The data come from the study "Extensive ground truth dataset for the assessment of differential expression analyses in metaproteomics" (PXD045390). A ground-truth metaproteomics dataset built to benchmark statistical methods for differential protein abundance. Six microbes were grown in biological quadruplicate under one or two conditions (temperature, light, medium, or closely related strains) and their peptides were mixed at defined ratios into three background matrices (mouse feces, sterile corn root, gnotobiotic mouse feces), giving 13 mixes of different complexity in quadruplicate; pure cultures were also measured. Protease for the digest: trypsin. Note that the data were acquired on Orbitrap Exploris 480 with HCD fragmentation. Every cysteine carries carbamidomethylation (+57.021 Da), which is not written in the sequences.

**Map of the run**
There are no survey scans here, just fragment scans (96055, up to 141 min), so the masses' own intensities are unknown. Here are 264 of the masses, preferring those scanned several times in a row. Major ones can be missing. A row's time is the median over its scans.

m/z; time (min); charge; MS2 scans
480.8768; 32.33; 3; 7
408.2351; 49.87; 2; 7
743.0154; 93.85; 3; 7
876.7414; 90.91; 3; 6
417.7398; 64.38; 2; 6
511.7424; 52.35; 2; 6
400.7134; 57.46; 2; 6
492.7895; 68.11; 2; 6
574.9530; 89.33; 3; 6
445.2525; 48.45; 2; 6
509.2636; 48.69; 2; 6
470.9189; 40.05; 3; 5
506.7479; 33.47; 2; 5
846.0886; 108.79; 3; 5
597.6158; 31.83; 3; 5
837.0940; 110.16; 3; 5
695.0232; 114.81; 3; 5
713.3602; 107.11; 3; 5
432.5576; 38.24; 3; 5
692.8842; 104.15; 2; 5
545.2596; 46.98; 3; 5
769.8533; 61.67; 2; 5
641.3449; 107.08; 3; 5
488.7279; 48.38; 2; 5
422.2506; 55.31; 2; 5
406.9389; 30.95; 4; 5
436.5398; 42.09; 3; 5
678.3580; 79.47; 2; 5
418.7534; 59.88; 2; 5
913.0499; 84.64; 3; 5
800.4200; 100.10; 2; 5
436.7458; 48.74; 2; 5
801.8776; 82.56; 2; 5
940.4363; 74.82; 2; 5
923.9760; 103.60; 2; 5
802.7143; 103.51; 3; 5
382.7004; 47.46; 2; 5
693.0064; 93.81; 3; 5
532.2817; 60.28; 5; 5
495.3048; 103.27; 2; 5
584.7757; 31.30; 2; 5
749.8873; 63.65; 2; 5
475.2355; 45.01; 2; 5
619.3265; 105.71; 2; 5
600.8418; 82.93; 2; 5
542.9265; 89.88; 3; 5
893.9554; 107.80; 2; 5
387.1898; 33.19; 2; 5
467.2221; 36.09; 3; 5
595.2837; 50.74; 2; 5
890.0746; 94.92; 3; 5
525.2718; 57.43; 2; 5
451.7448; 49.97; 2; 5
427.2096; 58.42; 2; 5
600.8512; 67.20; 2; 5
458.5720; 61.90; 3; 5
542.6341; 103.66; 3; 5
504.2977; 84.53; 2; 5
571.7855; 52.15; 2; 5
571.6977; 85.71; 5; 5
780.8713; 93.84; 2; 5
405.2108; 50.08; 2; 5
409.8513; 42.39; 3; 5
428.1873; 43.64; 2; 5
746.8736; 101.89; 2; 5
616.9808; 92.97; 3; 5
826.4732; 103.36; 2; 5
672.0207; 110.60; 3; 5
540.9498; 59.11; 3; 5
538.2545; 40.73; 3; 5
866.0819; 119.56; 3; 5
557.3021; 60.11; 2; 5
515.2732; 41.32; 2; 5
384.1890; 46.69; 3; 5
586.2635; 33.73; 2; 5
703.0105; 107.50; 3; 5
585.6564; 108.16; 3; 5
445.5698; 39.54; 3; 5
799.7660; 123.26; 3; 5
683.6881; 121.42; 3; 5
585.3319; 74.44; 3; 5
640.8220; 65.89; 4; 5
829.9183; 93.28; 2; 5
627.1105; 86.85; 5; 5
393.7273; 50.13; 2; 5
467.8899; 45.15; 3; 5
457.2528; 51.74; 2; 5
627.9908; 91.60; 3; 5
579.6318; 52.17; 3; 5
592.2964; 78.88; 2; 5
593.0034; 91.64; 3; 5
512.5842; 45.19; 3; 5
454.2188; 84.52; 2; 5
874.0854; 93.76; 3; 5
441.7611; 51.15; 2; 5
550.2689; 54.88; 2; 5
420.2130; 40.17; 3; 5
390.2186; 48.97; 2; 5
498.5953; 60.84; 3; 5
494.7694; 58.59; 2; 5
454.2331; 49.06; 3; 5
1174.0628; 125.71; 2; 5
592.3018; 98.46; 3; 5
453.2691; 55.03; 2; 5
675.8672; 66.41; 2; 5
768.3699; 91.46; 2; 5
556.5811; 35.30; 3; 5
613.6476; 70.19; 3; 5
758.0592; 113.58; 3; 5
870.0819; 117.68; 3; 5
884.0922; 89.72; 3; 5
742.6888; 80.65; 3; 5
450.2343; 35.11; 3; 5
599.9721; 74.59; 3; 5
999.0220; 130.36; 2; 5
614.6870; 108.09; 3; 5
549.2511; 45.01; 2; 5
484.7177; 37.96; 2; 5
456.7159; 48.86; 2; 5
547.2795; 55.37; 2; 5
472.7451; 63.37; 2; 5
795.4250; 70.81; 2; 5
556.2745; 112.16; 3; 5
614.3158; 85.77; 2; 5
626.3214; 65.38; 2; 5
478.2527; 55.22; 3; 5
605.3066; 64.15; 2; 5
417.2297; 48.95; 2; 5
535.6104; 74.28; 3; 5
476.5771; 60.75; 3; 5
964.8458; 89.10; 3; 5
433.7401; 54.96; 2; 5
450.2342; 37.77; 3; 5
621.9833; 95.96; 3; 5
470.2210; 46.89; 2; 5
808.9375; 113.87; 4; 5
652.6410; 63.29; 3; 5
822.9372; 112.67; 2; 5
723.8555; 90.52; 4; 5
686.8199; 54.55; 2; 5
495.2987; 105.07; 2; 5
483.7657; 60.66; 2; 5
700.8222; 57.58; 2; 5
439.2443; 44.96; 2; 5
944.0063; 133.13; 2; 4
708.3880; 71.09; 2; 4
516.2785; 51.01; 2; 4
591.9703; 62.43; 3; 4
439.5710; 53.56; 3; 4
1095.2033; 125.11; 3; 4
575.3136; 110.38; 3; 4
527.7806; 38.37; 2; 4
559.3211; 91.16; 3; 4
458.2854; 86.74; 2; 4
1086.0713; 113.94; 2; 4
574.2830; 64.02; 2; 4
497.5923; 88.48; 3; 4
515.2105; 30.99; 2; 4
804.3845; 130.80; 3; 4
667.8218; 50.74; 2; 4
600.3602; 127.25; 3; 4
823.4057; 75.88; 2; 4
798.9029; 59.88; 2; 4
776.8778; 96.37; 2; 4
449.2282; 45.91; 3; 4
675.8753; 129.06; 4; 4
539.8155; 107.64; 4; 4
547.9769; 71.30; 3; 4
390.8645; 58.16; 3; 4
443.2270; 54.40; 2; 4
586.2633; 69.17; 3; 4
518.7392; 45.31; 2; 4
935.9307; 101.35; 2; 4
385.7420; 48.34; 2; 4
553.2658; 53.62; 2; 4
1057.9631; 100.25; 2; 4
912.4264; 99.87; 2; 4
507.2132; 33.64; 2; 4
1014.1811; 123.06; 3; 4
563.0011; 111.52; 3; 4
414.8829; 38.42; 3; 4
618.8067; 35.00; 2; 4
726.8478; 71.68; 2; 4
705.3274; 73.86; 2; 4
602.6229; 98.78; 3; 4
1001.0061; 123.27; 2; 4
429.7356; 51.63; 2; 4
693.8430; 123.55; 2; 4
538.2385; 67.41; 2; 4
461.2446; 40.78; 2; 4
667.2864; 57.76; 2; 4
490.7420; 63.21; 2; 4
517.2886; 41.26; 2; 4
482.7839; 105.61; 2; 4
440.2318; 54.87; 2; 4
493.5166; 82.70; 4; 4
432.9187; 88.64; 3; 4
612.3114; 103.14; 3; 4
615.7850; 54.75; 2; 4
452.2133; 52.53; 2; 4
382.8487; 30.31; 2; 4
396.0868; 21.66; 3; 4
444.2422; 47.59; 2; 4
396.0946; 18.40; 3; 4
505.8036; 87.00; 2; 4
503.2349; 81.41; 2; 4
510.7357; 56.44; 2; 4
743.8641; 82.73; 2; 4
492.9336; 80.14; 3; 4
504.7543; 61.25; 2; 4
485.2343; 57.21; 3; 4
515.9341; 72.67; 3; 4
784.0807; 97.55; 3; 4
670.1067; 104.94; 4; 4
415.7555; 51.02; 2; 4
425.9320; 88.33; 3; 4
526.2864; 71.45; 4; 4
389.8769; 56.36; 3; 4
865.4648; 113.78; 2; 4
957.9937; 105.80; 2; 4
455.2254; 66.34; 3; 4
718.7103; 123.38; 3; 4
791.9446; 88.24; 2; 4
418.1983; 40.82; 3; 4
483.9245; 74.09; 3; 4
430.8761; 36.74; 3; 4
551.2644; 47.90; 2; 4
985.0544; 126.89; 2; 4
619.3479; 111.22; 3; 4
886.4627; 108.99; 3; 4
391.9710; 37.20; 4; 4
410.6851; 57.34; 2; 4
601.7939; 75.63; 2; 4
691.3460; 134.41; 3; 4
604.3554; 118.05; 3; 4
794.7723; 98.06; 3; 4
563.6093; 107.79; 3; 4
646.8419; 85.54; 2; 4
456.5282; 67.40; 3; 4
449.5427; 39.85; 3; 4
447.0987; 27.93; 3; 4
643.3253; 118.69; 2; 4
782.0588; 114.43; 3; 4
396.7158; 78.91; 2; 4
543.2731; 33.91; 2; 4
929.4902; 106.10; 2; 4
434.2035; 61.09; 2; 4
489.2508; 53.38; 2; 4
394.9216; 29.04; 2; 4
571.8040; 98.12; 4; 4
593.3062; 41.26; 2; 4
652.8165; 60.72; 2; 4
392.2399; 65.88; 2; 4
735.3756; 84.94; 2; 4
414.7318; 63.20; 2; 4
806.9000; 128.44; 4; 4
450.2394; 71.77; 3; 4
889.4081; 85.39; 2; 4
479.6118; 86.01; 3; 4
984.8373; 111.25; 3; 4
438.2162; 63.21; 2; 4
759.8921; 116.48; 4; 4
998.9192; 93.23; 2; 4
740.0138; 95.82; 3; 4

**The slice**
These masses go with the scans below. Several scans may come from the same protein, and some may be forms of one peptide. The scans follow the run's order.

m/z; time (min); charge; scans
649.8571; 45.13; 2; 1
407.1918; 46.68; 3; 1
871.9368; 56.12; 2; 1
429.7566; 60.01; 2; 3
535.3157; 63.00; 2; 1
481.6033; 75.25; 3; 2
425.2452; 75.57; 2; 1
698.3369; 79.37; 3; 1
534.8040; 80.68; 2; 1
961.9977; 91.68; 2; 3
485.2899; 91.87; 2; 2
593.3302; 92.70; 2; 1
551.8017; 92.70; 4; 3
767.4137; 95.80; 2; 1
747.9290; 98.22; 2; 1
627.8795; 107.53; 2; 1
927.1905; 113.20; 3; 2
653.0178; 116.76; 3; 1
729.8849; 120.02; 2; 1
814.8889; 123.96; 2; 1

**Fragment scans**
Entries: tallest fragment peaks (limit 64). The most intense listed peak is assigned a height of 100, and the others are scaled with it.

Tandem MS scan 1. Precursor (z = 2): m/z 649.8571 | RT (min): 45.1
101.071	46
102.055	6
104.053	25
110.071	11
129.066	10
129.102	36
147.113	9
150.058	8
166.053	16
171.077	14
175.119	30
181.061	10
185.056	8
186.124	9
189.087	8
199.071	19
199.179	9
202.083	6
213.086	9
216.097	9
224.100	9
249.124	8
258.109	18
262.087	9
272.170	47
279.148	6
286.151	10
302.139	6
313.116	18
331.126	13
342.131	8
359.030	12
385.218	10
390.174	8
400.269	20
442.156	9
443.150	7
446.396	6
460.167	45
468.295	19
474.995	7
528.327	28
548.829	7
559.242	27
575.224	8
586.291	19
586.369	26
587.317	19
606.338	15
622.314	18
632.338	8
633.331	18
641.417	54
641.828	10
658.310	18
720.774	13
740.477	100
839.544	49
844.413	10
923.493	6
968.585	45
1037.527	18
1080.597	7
Hits: {"DSQEVVIQKPR": "99%"}
From: Flagellar P-ring protein (flgI, Q1MLE7, Rhizobium johnstonii)
Ions assigned: [(740.477, "y6"), (641.417, "y5"), (839.544, "y7"), (272.170, "y2"), (101.071, "immonium Q"), (968.585, "y8"), (460.167, "b4"), (175.119, "y1"), (528.327, "y4"), (559.242, "b5"), (400.269, "y3"), (313.116, "b3-H2O"), (658.310, "b6"), (258.109, "int(QE)"), (331.126, "b3"), (442.156, "b4-H2O"), (216.097, "int(SQ)"), (185.056, "b2-H2O"), (548.829, "y9^2"), (102.055, "immonium E")]

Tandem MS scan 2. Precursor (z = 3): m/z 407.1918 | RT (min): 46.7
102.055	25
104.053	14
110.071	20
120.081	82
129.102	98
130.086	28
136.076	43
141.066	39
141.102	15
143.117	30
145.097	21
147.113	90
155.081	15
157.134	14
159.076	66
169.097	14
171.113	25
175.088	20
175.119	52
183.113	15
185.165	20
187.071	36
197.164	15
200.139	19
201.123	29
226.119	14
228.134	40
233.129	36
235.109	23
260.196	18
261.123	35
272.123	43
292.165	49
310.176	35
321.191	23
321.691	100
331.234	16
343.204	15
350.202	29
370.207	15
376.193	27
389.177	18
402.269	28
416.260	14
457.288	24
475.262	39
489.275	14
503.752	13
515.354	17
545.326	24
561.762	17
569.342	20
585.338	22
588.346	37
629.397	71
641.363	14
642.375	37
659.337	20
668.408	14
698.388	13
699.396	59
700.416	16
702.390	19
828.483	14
Hits: no peptide assigned

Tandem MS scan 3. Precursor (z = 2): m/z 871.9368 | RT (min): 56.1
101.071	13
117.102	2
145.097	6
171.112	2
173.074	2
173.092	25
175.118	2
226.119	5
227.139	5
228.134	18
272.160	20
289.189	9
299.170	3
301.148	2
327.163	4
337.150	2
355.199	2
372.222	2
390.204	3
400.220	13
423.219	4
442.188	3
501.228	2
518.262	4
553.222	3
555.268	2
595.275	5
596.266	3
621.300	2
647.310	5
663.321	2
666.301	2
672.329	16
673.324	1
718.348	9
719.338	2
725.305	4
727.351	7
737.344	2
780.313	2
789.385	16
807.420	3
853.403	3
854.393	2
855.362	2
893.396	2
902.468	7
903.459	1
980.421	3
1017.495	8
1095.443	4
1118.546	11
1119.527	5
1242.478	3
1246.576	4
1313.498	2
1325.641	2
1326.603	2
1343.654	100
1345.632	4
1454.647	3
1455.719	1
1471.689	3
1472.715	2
Hits: {"TAVQPQTDIAAEQTGGR": "99%"}
From: Flagellar P-ring protein (flgI, Q1MLE7, Rhizobium johnstonii)
Ions assigned: [(1343.654, "y13"), (173.092, "b2"), (272.160, "b3"), (228.134, "int(VQ)"), (672.329, "y13^2"), (789.385, "y8"), (101.071, "immonium Q"), (400.220, "b4"), (1118.546, "y11"), (718.348, "y7"), (1017.495, "y10"), (902.468, "y9"), (727.351, "y14-H2O^2"), (145.097, "a2"), (226.119, "int(QP)"), (647.310, "y6"), (327.163, "int(PQT)"), (518.262, "y5"), (299.170, "int(AVQ)"), (663.321, "y13-H2O^2"), (372.222, "a4"), (175.118, "y1"), (171.112, "int(AV)"), (1325.641, "y13-H2O")]

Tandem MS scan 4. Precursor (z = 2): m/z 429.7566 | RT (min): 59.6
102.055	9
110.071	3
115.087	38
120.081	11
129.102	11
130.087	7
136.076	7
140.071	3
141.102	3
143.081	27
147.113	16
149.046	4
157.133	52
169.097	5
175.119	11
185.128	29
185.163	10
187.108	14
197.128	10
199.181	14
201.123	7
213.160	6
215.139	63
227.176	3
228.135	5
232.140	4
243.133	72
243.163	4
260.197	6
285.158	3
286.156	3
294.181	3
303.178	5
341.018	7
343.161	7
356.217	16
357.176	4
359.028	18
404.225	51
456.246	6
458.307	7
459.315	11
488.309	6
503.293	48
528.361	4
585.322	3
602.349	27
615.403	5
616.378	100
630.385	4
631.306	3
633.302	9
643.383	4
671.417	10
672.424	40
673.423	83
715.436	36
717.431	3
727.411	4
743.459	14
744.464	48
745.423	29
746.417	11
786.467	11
Hits: {"LELVTAGR": "99%"}
From: Peptidase (RL0941, Q1MKR6, Rhizobium johnstonii)
Ions assigned: [(616.378, "y6"), (243.133, "b2"), (215.139, "a2"), (404.225, "y4"), (503.293, "y5"), (745.423, "y7"), (356.217, "b3"), (175.119, "y1"), (102.055, "immonium E"), (303.178, "y3"), (232.140, "y2"), (727.411, "y7-H2O")]

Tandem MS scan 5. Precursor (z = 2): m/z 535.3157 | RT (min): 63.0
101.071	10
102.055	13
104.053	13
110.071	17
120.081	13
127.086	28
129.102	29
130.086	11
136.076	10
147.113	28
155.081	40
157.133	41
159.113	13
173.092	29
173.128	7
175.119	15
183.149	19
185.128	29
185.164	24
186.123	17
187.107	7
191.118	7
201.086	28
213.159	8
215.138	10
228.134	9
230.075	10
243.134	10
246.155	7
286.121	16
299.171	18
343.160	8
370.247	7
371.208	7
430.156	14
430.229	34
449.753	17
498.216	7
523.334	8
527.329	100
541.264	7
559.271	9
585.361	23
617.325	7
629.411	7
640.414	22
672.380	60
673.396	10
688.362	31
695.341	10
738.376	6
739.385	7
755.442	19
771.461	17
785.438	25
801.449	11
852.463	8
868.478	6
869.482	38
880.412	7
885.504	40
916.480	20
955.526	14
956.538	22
Hits: {"LANVSPVLEK": "99%"}
From: Peptidase (RL0941, Q1MKR6, Rhizobium johnstonii)
Ions assigned: [(157.133, "a2"), (885.504, "y8"), (129.102, "y1-H2O"), (185.128, "b2"), (147.113, "y1"), (585.361, "y5"), (956.538, "y9"), (299.171, "b3"), (771.461, "y7"), (102.055, "immonium E"), (130.086, "y1-NH3"), (868.478, "y8-NH3")]

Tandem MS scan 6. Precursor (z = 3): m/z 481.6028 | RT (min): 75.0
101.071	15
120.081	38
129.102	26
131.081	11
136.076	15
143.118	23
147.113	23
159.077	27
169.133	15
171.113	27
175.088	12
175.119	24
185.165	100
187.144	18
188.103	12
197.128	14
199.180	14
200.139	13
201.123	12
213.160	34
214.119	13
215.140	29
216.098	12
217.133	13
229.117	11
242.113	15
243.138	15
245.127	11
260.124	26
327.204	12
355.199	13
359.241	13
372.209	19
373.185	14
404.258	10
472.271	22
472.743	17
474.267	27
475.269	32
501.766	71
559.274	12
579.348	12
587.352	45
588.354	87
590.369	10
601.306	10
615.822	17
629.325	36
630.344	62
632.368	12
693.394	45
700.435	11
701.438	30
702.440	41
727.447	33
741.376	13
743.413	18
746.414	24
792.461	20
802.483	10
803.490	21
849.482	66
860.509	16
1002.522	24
Hits: {"VILDPFQPEKEK": "99%"}
From: Peptidase (RL0941, Q1MKR6, Rhizobium johnstonii)
Ions assigned: [(185.165, "a2"), (501.766, "y8^2"), (630.344, "y5"), (120.081, "immonium F"), (213.160, "b2"), (129.102, "y1-H2O"), (1002.522, "y8"), (147.113, "y1"), (615.822, "y10^2"), (101.071, "immonium Q"), (373.185, "y9^3"), (355.199, "int(PEK)"), (741.376, "y6-NH3"), (559.274, "y9^2")]
Probable co-eluting peptide: TGTIIDAIR [z=2] - b2 159.077, y1 175.119, b3 260.124, y3 359.241, y4 474.267, y5 587.352, y6 700.435

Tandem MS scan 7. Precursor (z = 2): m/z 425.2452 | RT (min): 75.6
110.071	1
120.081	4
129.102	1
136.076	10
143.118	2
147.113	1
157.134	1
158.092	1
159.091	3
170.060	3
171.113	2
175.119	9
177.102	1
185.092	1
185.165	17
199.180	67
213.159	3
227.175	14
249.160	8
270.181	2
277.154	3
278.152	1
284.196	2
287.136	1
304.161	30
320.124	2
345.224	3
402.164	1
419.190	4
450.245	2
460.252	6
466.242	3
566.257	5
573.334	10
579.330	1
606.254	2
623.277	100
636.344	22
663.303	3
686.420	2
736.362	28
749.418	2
Hits: {"YIIVGER": "80%"}
From: Photosystem I assembly protein Ycf4 (ycf4, O20030, Chlamydomonas reinhardtii), if the peptide is right
Ions assigned: [(304.161, "y2"), (136.076, "immonium Y"), (573.334, "y5"), (175.119, "y1"), (249.160, "a2"), (460.252, "y4"), (277.154, "b2"), (686.420, "y6"), (270.181, "int(IVG)"), (158.092, "y1-NH3"), (287.136, "y2-NH3")]
Probable co-eluting peptide: LLGFDER [z=2] - b2 227.175, b3 284.196, y3 419.190, y4 566.257, y5 623.277, y6 736.362

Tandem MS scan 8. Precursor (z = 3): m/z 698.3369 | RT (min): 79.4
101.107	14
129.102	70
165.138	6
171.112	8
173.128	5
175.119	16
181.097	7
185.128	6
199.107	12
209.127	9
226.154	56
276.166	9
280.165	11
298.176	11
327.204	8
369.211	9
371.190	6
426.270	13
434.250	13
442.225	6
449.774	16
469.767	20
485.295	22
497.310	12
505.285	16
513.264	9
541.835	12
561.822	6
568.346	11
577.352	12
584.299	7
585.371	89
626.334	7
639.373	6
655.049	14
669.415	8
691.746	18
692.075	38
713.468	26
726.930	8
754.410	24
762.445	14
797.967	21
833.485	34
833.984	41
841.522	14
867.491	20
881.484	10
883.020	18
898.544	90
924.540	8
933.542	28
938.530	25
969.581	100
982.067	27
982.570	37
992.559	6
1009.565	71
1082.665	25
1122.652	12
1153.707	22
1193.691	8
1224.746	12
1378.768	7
Hits: not identified
Several fragments fit a peptide of similar m/z: KPTVAAADLAAIAGQKPVITR [z=3] - y1 175.119, b2 226.154, y2 276.166, b3 327.204, b4 426.270, b5 497.310, b6 568.346, y5 585.371, y6 713.468, b8 754.410, y7 841.522, b9 867.491, y8 898.544, b10 938.530, y9 969.581, b11 1009.565, y10 1082.665, b12 1122.652, y11 1153.707, b13 1193.691, y12 1224.746, b15 1378.768

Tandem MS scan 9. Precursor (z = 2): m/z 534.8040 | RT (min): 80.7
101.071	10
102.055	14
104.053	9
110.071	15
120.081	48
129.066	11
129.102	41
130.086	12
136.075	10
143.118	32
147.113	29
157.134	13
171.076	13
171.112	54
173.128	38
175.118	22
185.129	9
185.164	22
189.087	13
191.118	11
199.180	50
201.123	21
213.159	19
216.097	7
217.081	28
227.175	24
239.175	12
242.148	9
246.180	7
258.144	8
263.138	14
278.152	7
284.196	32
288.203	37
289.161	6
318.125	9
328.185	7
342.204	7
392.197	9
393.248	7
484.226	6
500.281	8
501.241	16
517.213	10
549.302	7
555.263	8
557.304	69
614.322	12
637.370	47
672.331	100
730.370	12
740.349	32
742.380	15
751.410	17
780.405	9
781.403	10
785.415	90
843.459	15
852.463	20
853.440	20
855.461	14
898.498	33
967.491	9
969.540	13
Hits: {"VAIIDGPDLR": "99%"}
From: Flagellar P-ring protein (flgI, Q1MLE7, Rhizobium johnstonii)
Ions assigned: [(672.331, "y6"), (785.415, "y7"), (557.304, "y5"), (171.112, "b2"), (288.203, "y2"), (898.498, "y8"), (143.118, "a2"), (284.196, "b3"), (175.118, "y1"), (969.540, "y9"), (781.403, "b8"), (500.281, "y4"), (342.204, "int(IID)")]
Probable co-eluting peptide: TDTNPFFVK [z=2] - y1 147.113, b2 217.081, y2 246.180, y3 393.248, y5 637.370, y6 751.410, y7 852.463, y8 967.491

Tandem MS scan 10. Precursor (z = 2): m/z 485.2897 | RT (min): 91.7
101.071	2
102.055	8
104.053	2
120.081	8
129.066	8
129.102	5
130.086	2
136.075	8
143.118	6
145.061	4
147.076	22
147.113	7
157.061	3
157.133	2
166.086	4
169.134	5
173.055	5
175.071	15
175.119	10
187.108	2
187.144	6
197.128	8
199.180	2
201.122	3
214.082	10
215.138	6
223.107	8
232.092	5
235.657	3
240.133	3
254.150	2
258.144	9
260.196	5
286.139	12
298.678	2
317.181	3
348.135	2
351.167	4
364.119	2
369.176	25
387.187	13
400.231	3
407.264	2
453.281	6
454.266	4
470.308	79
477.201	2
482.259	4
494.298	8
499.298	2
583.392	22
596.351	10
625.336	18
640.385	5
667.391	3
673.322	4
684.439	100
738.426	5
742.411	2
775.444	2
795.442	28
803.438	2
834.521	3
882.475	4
Hits: {"DGITIPVVR": "99%"}
From: Peptidase (RL0941, Q1MKR6, Rhizobium johnstonii)
Ions assigned: [(684.439, "y6"), (470.308, "y4"), (369.176, "b4-H2O"), (583.392, "y5"), (387.187, "b4"), (286.139, "b3"), (175.119, "y1"), (258.144, "a3"), (197.128, "int(PV)"), (453.281, "y4-NH3"), (187.144, "int(IT-CO)"), (215.138, "int(IT)"), (173.055, "b2"), (169.134, "int(PV-CO)"), (145.061, "a2"), (482.259, "b5-H2O"), (235.657, "y4^2")]
Probable co-eluting peptide: SSGLMSFLK [z=2] - y1 147.113, b2 175.071, b3 232.092, y2 260.196, y3 407.264, y4 494.298, y5 625.336, y6 738.426, y7 795.442, y8 882.475

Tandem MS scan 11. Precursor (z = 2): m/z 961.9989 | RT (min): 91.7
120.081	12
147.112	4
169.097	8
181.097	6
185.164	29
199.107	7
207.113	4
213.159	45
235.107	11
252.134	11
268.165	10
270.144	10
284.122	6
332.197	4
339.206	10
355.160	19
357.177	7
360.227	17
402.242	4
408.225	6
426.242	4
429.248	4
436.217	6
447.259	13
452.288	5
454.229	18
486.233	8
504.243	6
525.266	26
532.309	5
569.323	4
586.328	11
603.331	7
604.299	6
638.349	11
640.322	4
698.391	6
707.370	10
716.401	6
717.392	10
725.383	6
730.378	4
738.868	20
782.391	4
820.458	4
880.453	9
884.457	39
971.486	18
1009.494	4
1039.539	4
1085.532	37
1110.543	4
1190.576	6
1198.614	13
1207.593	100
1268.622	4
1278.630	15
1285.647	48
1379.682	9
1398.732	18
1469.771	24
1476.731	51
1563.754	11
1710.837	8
Hits: {"DAPAVAISINSPGGSPVQSR": "99%"}
From: Peptidase (RL0941, Q1MKR6, Rhizobium johnstonii)
Ions assigned: [(1285.647, "y13"), (884.457, "y9"), (1085.532, "y11"), (525.266, "b6"), (1469.771, "y15"), (355.160, "b4"), (971.486, "y10"), (454.229, "b5"), (1398.732, "y14"), (1198.614, "y12"), (638.349, "b7"), (586.328, "y5"), (268.165, "int(PAV)"), (707.370, "b8-H2O"), (725.383, "b8"), (436.217, "b5-H2O"), (284.122, "b3"), (452.288, "int(PAVAI)"), (1039.539, "b11"), (730.378, "y7"), (1268.622, "y13-NH3")]
Probable co-eluting peptide: IVFSPTAPTEYNASLNAK [z=2] - y1 147.112, b2 213.159, b3 360.227, b4 447.259, y5 532.309, b7 716.401, y7 717.392, y8 880.453, y9 1009.494, y10 1110.543, y11 1207.593, y12 1278.630, y13 1379.682, y14 1476.731, y15 1563.754, y16 1710.837

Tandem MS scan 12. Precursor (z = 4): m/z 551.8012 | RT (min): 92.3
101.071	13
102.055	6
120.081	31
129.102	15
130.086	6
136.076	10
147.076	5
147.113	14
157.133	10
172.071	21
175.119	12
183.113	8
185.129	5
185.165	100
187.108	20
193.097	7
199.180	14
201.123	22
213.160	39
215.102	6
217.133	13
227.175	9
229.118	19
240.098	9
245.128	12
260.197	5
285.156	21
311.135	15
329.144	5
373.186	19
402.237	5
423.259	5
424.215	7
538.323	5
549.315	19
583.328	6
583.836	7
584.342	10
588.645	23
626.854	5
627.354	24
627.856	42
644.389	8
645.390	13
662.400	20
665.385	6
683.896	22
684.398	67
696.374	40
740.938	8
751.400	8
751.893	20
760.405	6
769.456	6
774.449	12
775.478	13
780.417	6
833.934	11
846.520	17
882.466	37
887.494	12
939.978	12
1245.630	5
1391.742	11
Compared with scan 6, this peptide measures about 761.39 Da heavier. Shared peaks include scan 6's b2 and y1. Shifted by that mass, divided by the ion's charge: scan 6's y5 to 1391.742 (y11 here), y8^2 to 882.466 (y14^2 here), y9^2 to 939.978 (y15^2 here).
Hits: {"VILDPFQPEKEKDIEYLK": "99%"}
From: Peptidase (RL0941, Q1MKR6, Rhizobium johnstonii)
Ions assigned: [(185.165, "a2"), (696.374, "y11^2"), (213.160, "b2"), (882.466, "y14^2"), (120.081, "immonium F"), (588.645, "y14^3"), (751.893, "y12-NH3^2"), (373.186, "int(PFQ)"), (129.102, "y1-H2O"), (147.113, "y1"), (101.071, "immonium Q"), (939.978, "y15^2"), (1391.742, "y11"), (833.934, "y13^2"), (136.076, "immonium Y"), (751.400, "y12-H2O^2"), (130.086, "y1-NH3"), (780.417, "y6"), (760.405, "y12^2"), (665.385, "y5"), (583.328, "y9^2"), (102.055, "immonium E"), (538.323, "b5"), (423.259, "y3"), (260.197, "y2")]

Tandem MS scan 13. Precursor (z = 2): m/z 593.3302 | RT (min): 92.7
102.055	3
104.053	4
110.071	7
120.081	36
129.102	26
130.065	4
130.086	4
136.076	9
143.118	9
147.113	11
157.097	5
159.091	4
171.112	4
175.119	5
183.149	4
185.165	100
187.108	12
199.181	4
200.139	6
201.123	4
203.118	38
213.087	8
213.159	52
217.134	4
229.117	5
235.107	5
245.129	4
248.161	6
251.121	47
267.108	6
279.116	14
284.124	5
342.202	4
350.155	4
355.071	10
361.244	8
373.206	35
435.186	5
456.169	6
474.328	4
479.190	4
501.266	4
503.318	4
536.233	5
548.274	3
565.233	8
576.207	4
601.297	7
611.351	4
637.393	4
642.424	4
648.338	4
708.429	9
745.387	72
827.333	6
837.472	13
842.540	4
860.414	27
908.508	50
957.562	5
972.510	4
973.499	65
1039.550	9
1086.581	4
Compared with scan 6, this peptide measures about 257.14 Da lighter. The peaks in common include scan 6's b2 and y1. Moved by the same mass: that scan's y5 to 373.206 (y3 here), y8 to 745.387 (y6 here).
Hits: {"VILDPFQPEK": "99%"}
From: Peptidase (RL0941, Q1MKR6, Rhizobium johnstonii)
Ions assigned: [(185.165, "a2"), (745.387, "y6"), (973.499, "y8"), (213.159, "b2"), (120.081, "immonium F"), (373.206, "y3"), (860.414, "y7"), (129.102, "y1-H2O"), (147.113, "y1"), (1039.550, "b9"), (213.087, "int(DP)"), (229.117, "int(LD)"), (1086.581, "y9"), (130.086, "y1-NH3"), (217.134, "int(PF-CO)"), (501.266, "y4"), (342.202, "int(ILD)"), (245.129, "int(PF)"), (648.338, "y5"), (201.123, "int(LD-CO)"), (102.055, "immonium E")]
Probable co-eluting peptide: FMAEAYILTK [z=2] - y2 248.161, b2 279.116, b3 350.155, y3 361.244, y4 474.328, y5 637.393, y6 708.429, y7 837.472, y8 908.508

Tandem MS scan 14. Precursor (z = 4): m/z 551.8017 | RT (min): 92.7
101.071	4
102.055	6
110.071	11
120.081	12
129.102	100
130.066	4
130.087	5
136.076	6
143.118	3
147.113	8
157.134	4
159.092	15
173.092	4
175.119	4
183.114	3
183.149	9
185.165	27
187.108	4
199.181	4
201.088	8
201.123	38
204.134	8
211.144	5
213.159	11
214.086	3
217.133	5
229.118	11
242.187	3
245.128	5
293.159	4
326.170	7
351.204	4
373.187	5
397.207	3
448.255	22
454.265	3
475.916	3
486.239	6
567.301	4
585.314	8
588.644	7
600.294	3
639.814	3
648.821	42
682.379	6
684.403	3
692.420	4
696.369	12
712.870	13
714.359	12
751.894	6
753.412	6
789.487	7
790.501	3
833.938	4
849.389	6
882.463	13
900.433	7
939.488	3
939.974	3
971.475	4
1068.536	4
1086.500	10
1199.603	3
Same precursor as scan 12 and at about the same time. The peaks in common include scan 12's b2, y1, y11^2, y13^2, y14^2, y14^3 and y15^2.
Hits: {"VILDPFQPEKEKDIEYLK": "90%"}
From: Peptidase (RL0941, Q1MKR6, Rhizobium johnstonii)
Ions assigned: [(129.102, "y1-H2O"), (185.165, "a2"), (882.463, "y14^2"), (120.081, "immonium F"), (696.369, "y11^2"), (213.159, "b2"), (147.113, "y1"), (588.644, "y14^3"), (751.894, "y12-NH3^2"), (136.076, "immonium Y"), (102.055, "immonium E"), (130.087, "y1-NH3"), (833.938, "y13^2"), (101.071, "immonium Q"), (939.974, "y15^2"), (242.187, "y2-H2O")]
Probable co-eluting peptide: DIKPLDAWEHPFGK [z=3] - y2 204.134, b2 229.118, y3 351.204, y4 448.255, b4 454.265, y5 585.314, b6 682.379, y6 714.359, b7 753.412, y7 900.433, b8 939.488, y8 971.475, b9 1068.536, y9 1086.500

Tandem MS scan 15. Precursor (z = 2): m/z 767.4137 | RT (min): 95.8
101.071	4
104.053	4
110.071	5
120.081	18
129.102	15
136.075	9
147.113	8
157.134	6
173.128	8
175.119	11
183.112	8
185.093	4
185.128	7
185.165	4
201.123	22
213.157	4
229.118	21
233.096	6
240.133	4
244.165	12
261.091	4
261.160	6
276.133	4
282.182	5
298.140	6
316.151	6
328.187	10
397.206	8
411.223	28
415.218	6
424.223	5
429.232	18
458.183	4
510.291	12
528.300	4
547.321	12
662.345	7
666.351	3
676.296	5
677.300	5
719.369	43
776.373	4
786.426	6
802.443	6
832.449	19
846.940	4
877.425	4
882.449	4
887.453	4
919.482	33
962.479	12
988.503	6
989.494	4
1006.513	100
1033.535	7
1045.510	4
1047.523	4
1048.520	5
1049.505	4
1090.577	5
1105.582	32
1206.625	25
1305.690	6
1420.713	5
Hits: {"IDVTVSSLGDATSLR": "99%"}
From: Flagellar P-ring protein (flgI, Q1MLE7, Rhizobium johnstonii)
Ions assigned: [(1006.513, "y10"), (719.369, "y7"), (919.482, "y9"), (1105.582, "y11"), (411.223, "b4-H2O"), (1206.625, "y12"), (201.123, "a2"), (229.118, "b2"), (832.449, "y8"), (429.232, "b4"), (510.291, "b5-H2O"), (547.321, "y5"), (175.119, "y1"), (328.187, "b3"), (662.345, "y6"), (1305.690, "y13"), (988.503, "y10-H2O"), (316.151, "int(DVT)"), (415.218, "int(DVTV)"), (298.140, "int(DVT-H2O)"), (1420.713, "y14"), (528.300, "b5"), (989.494, "y10-NH3")]

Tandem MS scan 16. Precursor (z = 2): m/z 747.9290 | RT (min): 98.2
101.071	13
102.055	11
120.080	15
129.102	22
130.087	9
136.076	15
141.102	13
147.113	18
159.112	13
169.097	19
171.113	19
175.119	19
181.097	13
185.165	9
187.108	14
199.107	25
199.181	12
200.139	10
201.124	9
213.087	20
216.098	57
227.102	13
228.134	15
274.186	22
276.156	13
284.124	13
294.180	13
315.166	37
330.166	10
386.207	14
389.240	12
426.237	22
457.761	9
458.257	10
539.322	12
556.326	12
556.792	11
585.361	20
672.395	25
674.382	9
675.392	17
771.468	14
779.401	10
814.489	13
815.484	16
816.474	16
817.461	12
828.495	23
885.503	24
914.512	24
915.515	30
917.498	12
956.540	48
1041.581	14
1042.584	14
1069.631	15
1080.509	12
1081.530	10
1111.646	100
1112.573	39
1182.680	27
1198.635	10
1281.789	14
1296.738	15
Compared with scan 5, this peptide measures about 425.23 Da heavier. The peaks in common include that scan's y1, y5, y7, y8 and y9.
Hits: {"PTLNLANVSPVLEK": "99%"}
From: Peptidase (RL0941, Q1MKR6, Rhizobium johnstonii)
Ions assigned: [(956.540, "y9"), (199.107, "b2"), (672.395, "y6"), (885.503, "y8"), (129.102, "y1-H2O"), (426.237, "b4"), (585.361, "y5"), (171.113, "a2"), (147.113, "y1"), (1296.738, "y12"), (1069.631, "y10"), (771.468, "y7"), (181.097, "b2-H2O"), (276.156, "y2"), (294.180, "b3-H2O"), (539.322, "b5"), (389.240, "y3"), (102.055, "immonium E"), (130.087, "y1-NH3")]

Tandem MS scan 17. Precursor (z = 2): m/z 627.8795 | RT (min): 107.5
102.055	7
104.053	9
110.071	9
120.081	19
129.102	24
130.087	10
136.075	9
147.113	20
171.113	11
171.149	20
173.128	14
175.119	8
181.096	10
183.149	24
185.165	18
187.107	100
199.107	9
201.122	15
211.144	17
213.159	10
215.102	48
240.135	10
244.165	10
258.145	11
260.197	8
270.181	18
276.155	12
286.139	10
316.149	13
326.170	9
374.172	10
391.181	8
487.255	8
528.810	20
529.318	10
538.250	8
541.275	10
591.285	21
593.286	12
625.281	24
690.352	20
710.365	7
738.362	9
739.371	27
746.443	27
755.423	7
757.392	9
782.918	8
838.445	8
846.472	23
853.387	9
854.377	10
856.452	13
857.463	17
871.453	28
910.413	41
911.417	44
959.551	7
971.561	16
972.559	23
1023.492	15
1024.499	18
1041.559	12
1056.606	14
Hits: {"VVPLDAVFVAPK": "85%"}
From: Thioredoxin reductase (pRL110062, Q1M6X5, Rhizobium johnstonii)
Ions assigned: [(129.102, "y1-H2O"), (846.472, "y8"), (171.149, "a2"), (528.810, "y10^2"), (147.113, "y1"), (120.081, "immonium F"), (1056.606, "y10"), (244.165, "y2"), (130.087, "y1-NH3"), (959.551, "y9")]
Probable co-eluting peptide: EKGPFPTVLGDISFDEK [z=3] - b2 258.145, y2 276.155, y3 391.181, y4 538.250, y5 625.281, y6 738.362, b7 757.392, b8 856.452, y8 910.413, y9 1023.492

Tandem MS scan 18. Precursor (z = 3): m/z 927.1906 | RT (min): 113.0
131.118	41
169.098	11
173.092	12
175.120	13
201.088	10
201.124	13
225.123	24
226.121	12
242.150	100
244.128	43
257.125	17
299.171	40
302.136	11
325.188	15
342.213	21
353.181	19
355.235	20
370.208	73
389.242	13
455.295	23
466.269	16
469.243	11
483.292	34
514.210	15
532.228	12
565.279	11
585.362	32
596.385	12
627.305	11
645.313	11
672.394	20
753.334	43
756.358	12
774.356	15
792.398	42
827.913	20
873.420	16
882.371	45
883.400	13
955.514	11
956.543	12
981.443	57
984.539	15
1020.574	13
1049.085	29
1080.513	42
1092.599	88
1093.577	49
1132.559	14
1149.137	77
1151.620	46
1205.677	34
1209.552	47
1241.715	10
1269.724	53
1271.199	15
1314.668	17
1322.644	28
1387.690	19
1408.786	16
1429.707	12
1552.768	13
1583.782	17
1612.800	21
Compared with scan 16, this peptide measures about 1284.71 Da heavier. The peaks in common include scan 16's y3, y5, y6 and y9.
Hits: {"LQGAIISGGGQFRPTLNLANVSPVLEK": "90%"}
From: Peptidase (RL0941, Q1MKR6, Rhizobium johnstonii)
Ions assigned: [(242.150, "b2"), (1092.599, "y21^2"), (1149.137, "y22^2"), (370.208, "b4"), (1269.724, "y25^2"), (299.171, "b3"), (483.292, "b5"), (1205.677, "y23^2"), (585.362, "y5"), (1049.085, "y20^2"), (225.123, "b2-NH3"), (455.295, "a5"), (342.213, "a4"), (672.394, "y6"), (355.235, "int(GAII)"), (353.181, "b4-NH3"), (257.125, "int(QGA)"), (466.269, "b5-NH3"), (389.242, "y3"), (201.124, "int(IS)"), (1020.574, "y19^2"), (956.543, "y9"), (596.385, "b6")]
Probable co-eluting peptide: TAETELEVVEGMQFDR [z=2] - b2 173.092, y1 175.120, b3 302.136, b5 532.228, b6 645.313, y6 753.334, b7 774.356, b8 873.420, y8 981.443, y9 1080.513, y10 1209.552, y11 1322.644

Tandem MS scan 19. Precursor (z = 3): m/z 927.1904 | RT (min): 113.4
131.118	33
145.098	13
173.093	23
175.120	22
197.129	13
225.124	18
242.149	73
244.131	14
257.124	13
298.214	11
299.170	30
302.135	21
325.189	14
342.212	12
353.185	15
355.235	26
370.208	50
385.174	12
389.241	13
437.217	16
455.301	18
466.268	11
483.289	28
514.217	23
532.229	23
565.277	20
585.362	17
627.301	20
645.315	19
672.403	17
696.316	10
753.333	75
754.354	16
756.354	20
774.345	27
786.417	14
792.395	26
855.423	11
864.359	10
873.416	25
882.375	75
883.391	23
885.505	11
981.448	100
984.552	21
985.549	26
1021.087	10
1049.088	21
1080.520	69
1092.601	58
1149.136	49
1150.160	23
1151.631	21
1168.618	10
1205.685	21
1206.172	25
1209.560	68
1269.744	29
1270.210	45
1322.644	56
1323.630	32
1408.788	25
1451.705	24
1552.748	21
The same precursor as scan 18 and at about the same time. The peaks in common include that scan's b5, y3, y5, y6, y20^2, y21^2, y22^2 and y23^2.
Hits: {"LQGAIISGGGQFRPTLNLANVSPVLEK": "90%"}
From: Peptidase (RL0941, Q1MKR6, Rhizobium johnstonii)
Ions assigned: [(242.149, "b2"), (1092.601, "y21^2"), (370.208, "b4"), (1149.136, "y22^2"), (299.170, "b3"), (483.289, "b5"), (355.235, "int(GAII)"), (1049.088, "y20^2"), (1205.685, "y23^2"), (455.301, "a5"), (225.124, "b2-NH3"), (585.362, "y5"), (672.403, "y6"), (353.185, "b4-NH3"), (257.124, "int(QGA)"), (389.241, "y3"), (342.212, "a4"), (466.268, "b5-NH3"), (885.505, "y8"), (298.214, "int(AII)")]
Probable co-eluting peptide: TAETELEVVEGMQFDR [z=2] - b2 173.093, y1 175.120, b3 302.135, y3 437.217, b5 532.229, y4 565.277, b6 645.315, y5 696.316, y6 753.333, b8 873.416, y7 882.375, y8 981.448, y9 1080.520, y10 1209.560, y11 1322.644

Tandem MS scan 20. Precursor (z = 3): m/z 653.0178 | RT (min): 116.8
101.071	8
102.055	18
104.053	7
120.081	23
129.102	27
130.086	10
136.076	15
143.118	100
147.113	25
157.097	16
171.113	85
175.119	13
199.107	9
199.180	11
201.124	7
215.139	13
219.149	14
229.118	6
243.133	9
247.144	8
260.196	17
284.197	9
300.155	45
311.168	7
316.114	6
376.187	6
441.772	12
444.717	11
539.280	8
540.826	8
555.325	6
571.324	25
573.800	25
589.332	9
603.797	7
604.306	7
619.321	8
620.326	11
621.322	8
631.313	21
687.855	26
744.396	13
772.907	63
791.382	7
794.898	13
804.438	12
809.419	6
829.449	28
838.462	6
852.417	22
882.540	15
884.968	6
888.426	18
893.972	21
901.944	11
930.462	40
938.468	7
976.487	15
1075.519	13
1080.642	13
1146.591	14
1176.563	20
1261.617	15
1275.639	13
Hits: {"GLELGLIDGLGDMRQELK": "99%"}
From: Peptidase (RL0941, Q1MKR6, Rhizobium johnstonii)
Ions assigned: [(143.118, "a2"), (171.113, "b2"), (772.907, "y14^2"), (300.155, "b3"), (829.449, "y15^2"), (129.102, "y1-H2O"), (687.855, "y12^2"), (573.800, "y10^2"), (147.113, "y1"), (631.313, "y11^2"), (893.972, "y16^2"), (102.055, "immonium E"), (260.196, "y2"), (976.487, "y8"), (1261.617, "y11"), (1146.591, "y10"), (215.139, "int(LE-CO)"), (744.396, "y13^2"), (804.438, "y6"), (130.086, "y1-NH3"), (243.133, "int(LE)"), (284.197, "int(LGL)"), (101.071, "immonium Q"), (104.053, "immonium M"), (201.124, "int(ID-CO)"), (229.118, "int(ID)"), (884.968, "y16-H2O^2")]
Probable co-eluting peptide: VGVDAEIVTHEWAEYLK [z=3] - b2 157.097, y6 809.419, y8 1075.519, y9 1176.563, y10 1275.639

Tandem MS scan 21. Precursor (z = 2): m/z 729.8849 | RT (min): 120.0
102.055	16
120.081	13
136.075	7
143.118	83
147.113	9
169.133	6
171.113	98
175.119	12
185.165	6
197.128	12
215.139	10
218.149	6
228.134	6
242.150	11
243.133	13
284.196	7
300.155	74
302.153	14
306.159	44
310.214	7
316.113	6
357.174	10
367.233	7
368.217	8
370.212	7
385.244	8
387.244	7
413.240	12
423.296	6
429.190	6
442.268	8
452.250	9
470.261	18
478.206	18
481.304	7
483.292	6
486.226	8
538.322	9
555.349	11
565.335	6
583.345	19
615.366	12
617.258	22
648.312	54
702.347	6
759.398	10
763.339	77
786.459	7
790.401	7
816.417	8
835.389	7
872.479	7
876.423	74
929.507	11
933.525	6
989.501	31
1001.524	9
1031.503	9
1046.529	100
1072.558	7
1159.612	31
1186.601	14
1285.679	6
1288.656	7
Relative to scan 20, this peptide measures about 498.28 Da lighter. The peaks in common include scan 20's b2 and b3. Shifted by that mass: scan 20's y6 to 306.159 (y2 here), y8 to 478.206 (y4 here), y10 to 648.312 (y6 here), y11 to 763.339 (y7 here).
Hits: {"GLELGLIDGLGDMR": "99%"}
From: Peptidase (RL0941, Q1MKR6, Rhizobium johnstonii)
Ions assigned: [(1046.529, "y10"), (171.113, "b2"), (143.118, "a2"), (763.339, "y7"), (876.423, "y8"), (300.155, "b3"), (648.312, "y6"), (306.159, "y2"), (989.501, "y9"), (1159.612, "y11"), (583.345, "b6"), (478.206, "y4"), (470.261, "b5"), (102.055, "immonium E"), (243.133, "int(LE)"), (413.240, "b4"), (175.119, "y1"), (555.349, "a6"), (215.139, "int(LE-CO)"), (452.250, "b5-H2O"), (385.244, "a4"), (442.268, "a5"), (1288.656, "y12"), (284.196, "int(LGL)"), (228.134, "int(GLG)"), (565.335, "b6-H2O")]
Probable co-eluting peptide: AVAAGIPVILVNAEINQEGLAK [z=3] - y1 147.113, y2 218.149, b3 242.150, b6 483.292, y7 759.398, y8 872.479, y9 1001.524, y10 1072.558, y11 1186.601, y12 1285.679

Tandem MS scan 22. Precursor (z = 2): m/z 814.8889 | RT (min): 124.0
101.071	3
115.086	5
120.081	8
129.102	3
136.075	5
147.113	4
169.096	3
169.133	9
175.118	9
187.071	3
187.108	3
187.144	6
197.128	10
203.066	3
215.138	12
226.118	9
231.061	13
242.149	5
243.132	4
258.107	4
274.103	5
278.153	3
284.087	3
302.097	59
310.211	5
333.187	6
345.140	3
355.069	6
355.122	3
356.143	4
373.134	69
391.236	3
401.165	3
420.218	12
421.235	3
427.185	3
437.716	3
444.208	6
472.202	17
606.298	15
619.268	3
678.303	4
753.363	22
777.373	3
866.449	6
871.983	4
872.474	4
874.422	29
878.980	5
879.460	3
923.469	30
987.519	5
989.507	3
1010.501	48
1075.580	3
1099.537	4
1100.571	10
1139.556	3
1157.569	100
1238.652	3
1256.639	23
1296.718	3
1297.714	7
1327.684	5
Hits: {"DDAAVFSGLFWSGTR": "99%"}
From: Peptidase (RL0941, Q1MKR6, Rhizobium johnstonii)
Ions assigned: [(1157.569, "y10"), (373.134, "b4"), (302.097, "b3"), (1010.501, "y9"), (923.469, "y8"), (1256.639, "y11"), (753.363, "y6"), (472.202, "b5"), (606.298, "y5"), (231.061, "b2"), (420.218, "y4"), (175.118, "y1"), (120.081, "immonium F"), (866.449, "y7"), (333.187, "y3"), (444.208, "a5"), (274.103, "a3"), (1327.684, "y12"), (242.149, "int(AAV)"), (258.107, "int(DAA)"), (1139.556, "y10-H2O"), (355.122, "b4-H2O"), (203.066, "a2"), (345.140, "a4"), (284.087, "b3-H2O"), (187.071, "int(DA)"), (619.268, "b6")]

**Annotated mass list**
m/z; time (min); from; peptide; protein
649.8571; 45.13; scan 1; DSQEVVIQKPR; flgI
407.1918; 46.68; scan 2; no label; -
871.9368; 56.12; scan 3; TAVQPQTDIAAEQTGGR; flgI
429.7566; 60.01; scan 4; LELVTAGR; Peptidase (Q1MKR6)
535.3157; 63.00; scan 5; LANVSPVLEK; Peptidase (Q1MKR6)
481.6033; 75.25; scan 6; VILDPFQPEKEK; Peptidase (Q1MKR6)
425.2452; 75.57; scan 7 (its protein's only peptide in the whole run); YIIVGER (uncertain); ycf4, if the peptide is right (rests on one peptide)
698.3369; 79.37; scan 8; no label; -
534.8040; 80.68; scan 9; VAIIDGPDLR; flgI
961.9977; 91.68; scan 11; DAPAVAISINSPGGSPVQSR; Peptidase (Q1MKR6)
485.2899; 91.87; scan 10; DGITIPVVR; Peptidase (Q1MKR6)
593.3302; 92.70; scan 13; VILDPFQPEK; Peptidase (Q1MKR6)
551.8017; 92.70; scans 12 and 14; VILDPFQPEKEKDIEYLK; Peptidase (Q1MKR6)
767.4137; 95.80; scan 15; IDVTVSSLGDATSLR; flgI
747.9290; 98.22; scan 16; PTLNLANVSPVLEK; Peptidase (Q1MKR6)
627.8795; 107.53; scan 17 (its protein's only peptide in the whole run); VVPLDAVFVAPK; Thioredoxin reductase (Q1M6X5) (rests on one peptide)
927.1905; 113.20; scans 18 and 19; LQGAIISGGGQFRPTLNLANVSPVLEK; Peptidase (Q1MKR6)
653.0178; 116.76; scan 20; GLELGLIDGLGDMRQELK; Peptidase (Q1MKR6)
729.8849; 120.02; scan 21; GLELGLIDGLGDMR; Peptidase (Q1MKR6)
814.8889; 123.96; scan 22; DDAAVFSGLFWSGTR; Peptidase (Q1MKR6)

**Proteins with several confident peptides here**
- Scans 1, 3, 9 and 15: 4 peptides of Flagellar P-ring protein (flgI, Q1MLE7, Rhizobium johnstonii). These scans cover residues 111-125, 229-239 and 311-337 of its 373 residues.
- Scans 4, 5, 6, 10, 11, 12, 13, 14, 16, 18, 19, 20, 21 and 22: 12 peptides of Peptidase (RL0941, Q1MKR6, Rhizobium johnstonii). These scans cover residues 16-51, 57-76, 156-173, 197-229 and 238-245 of its 286 residues.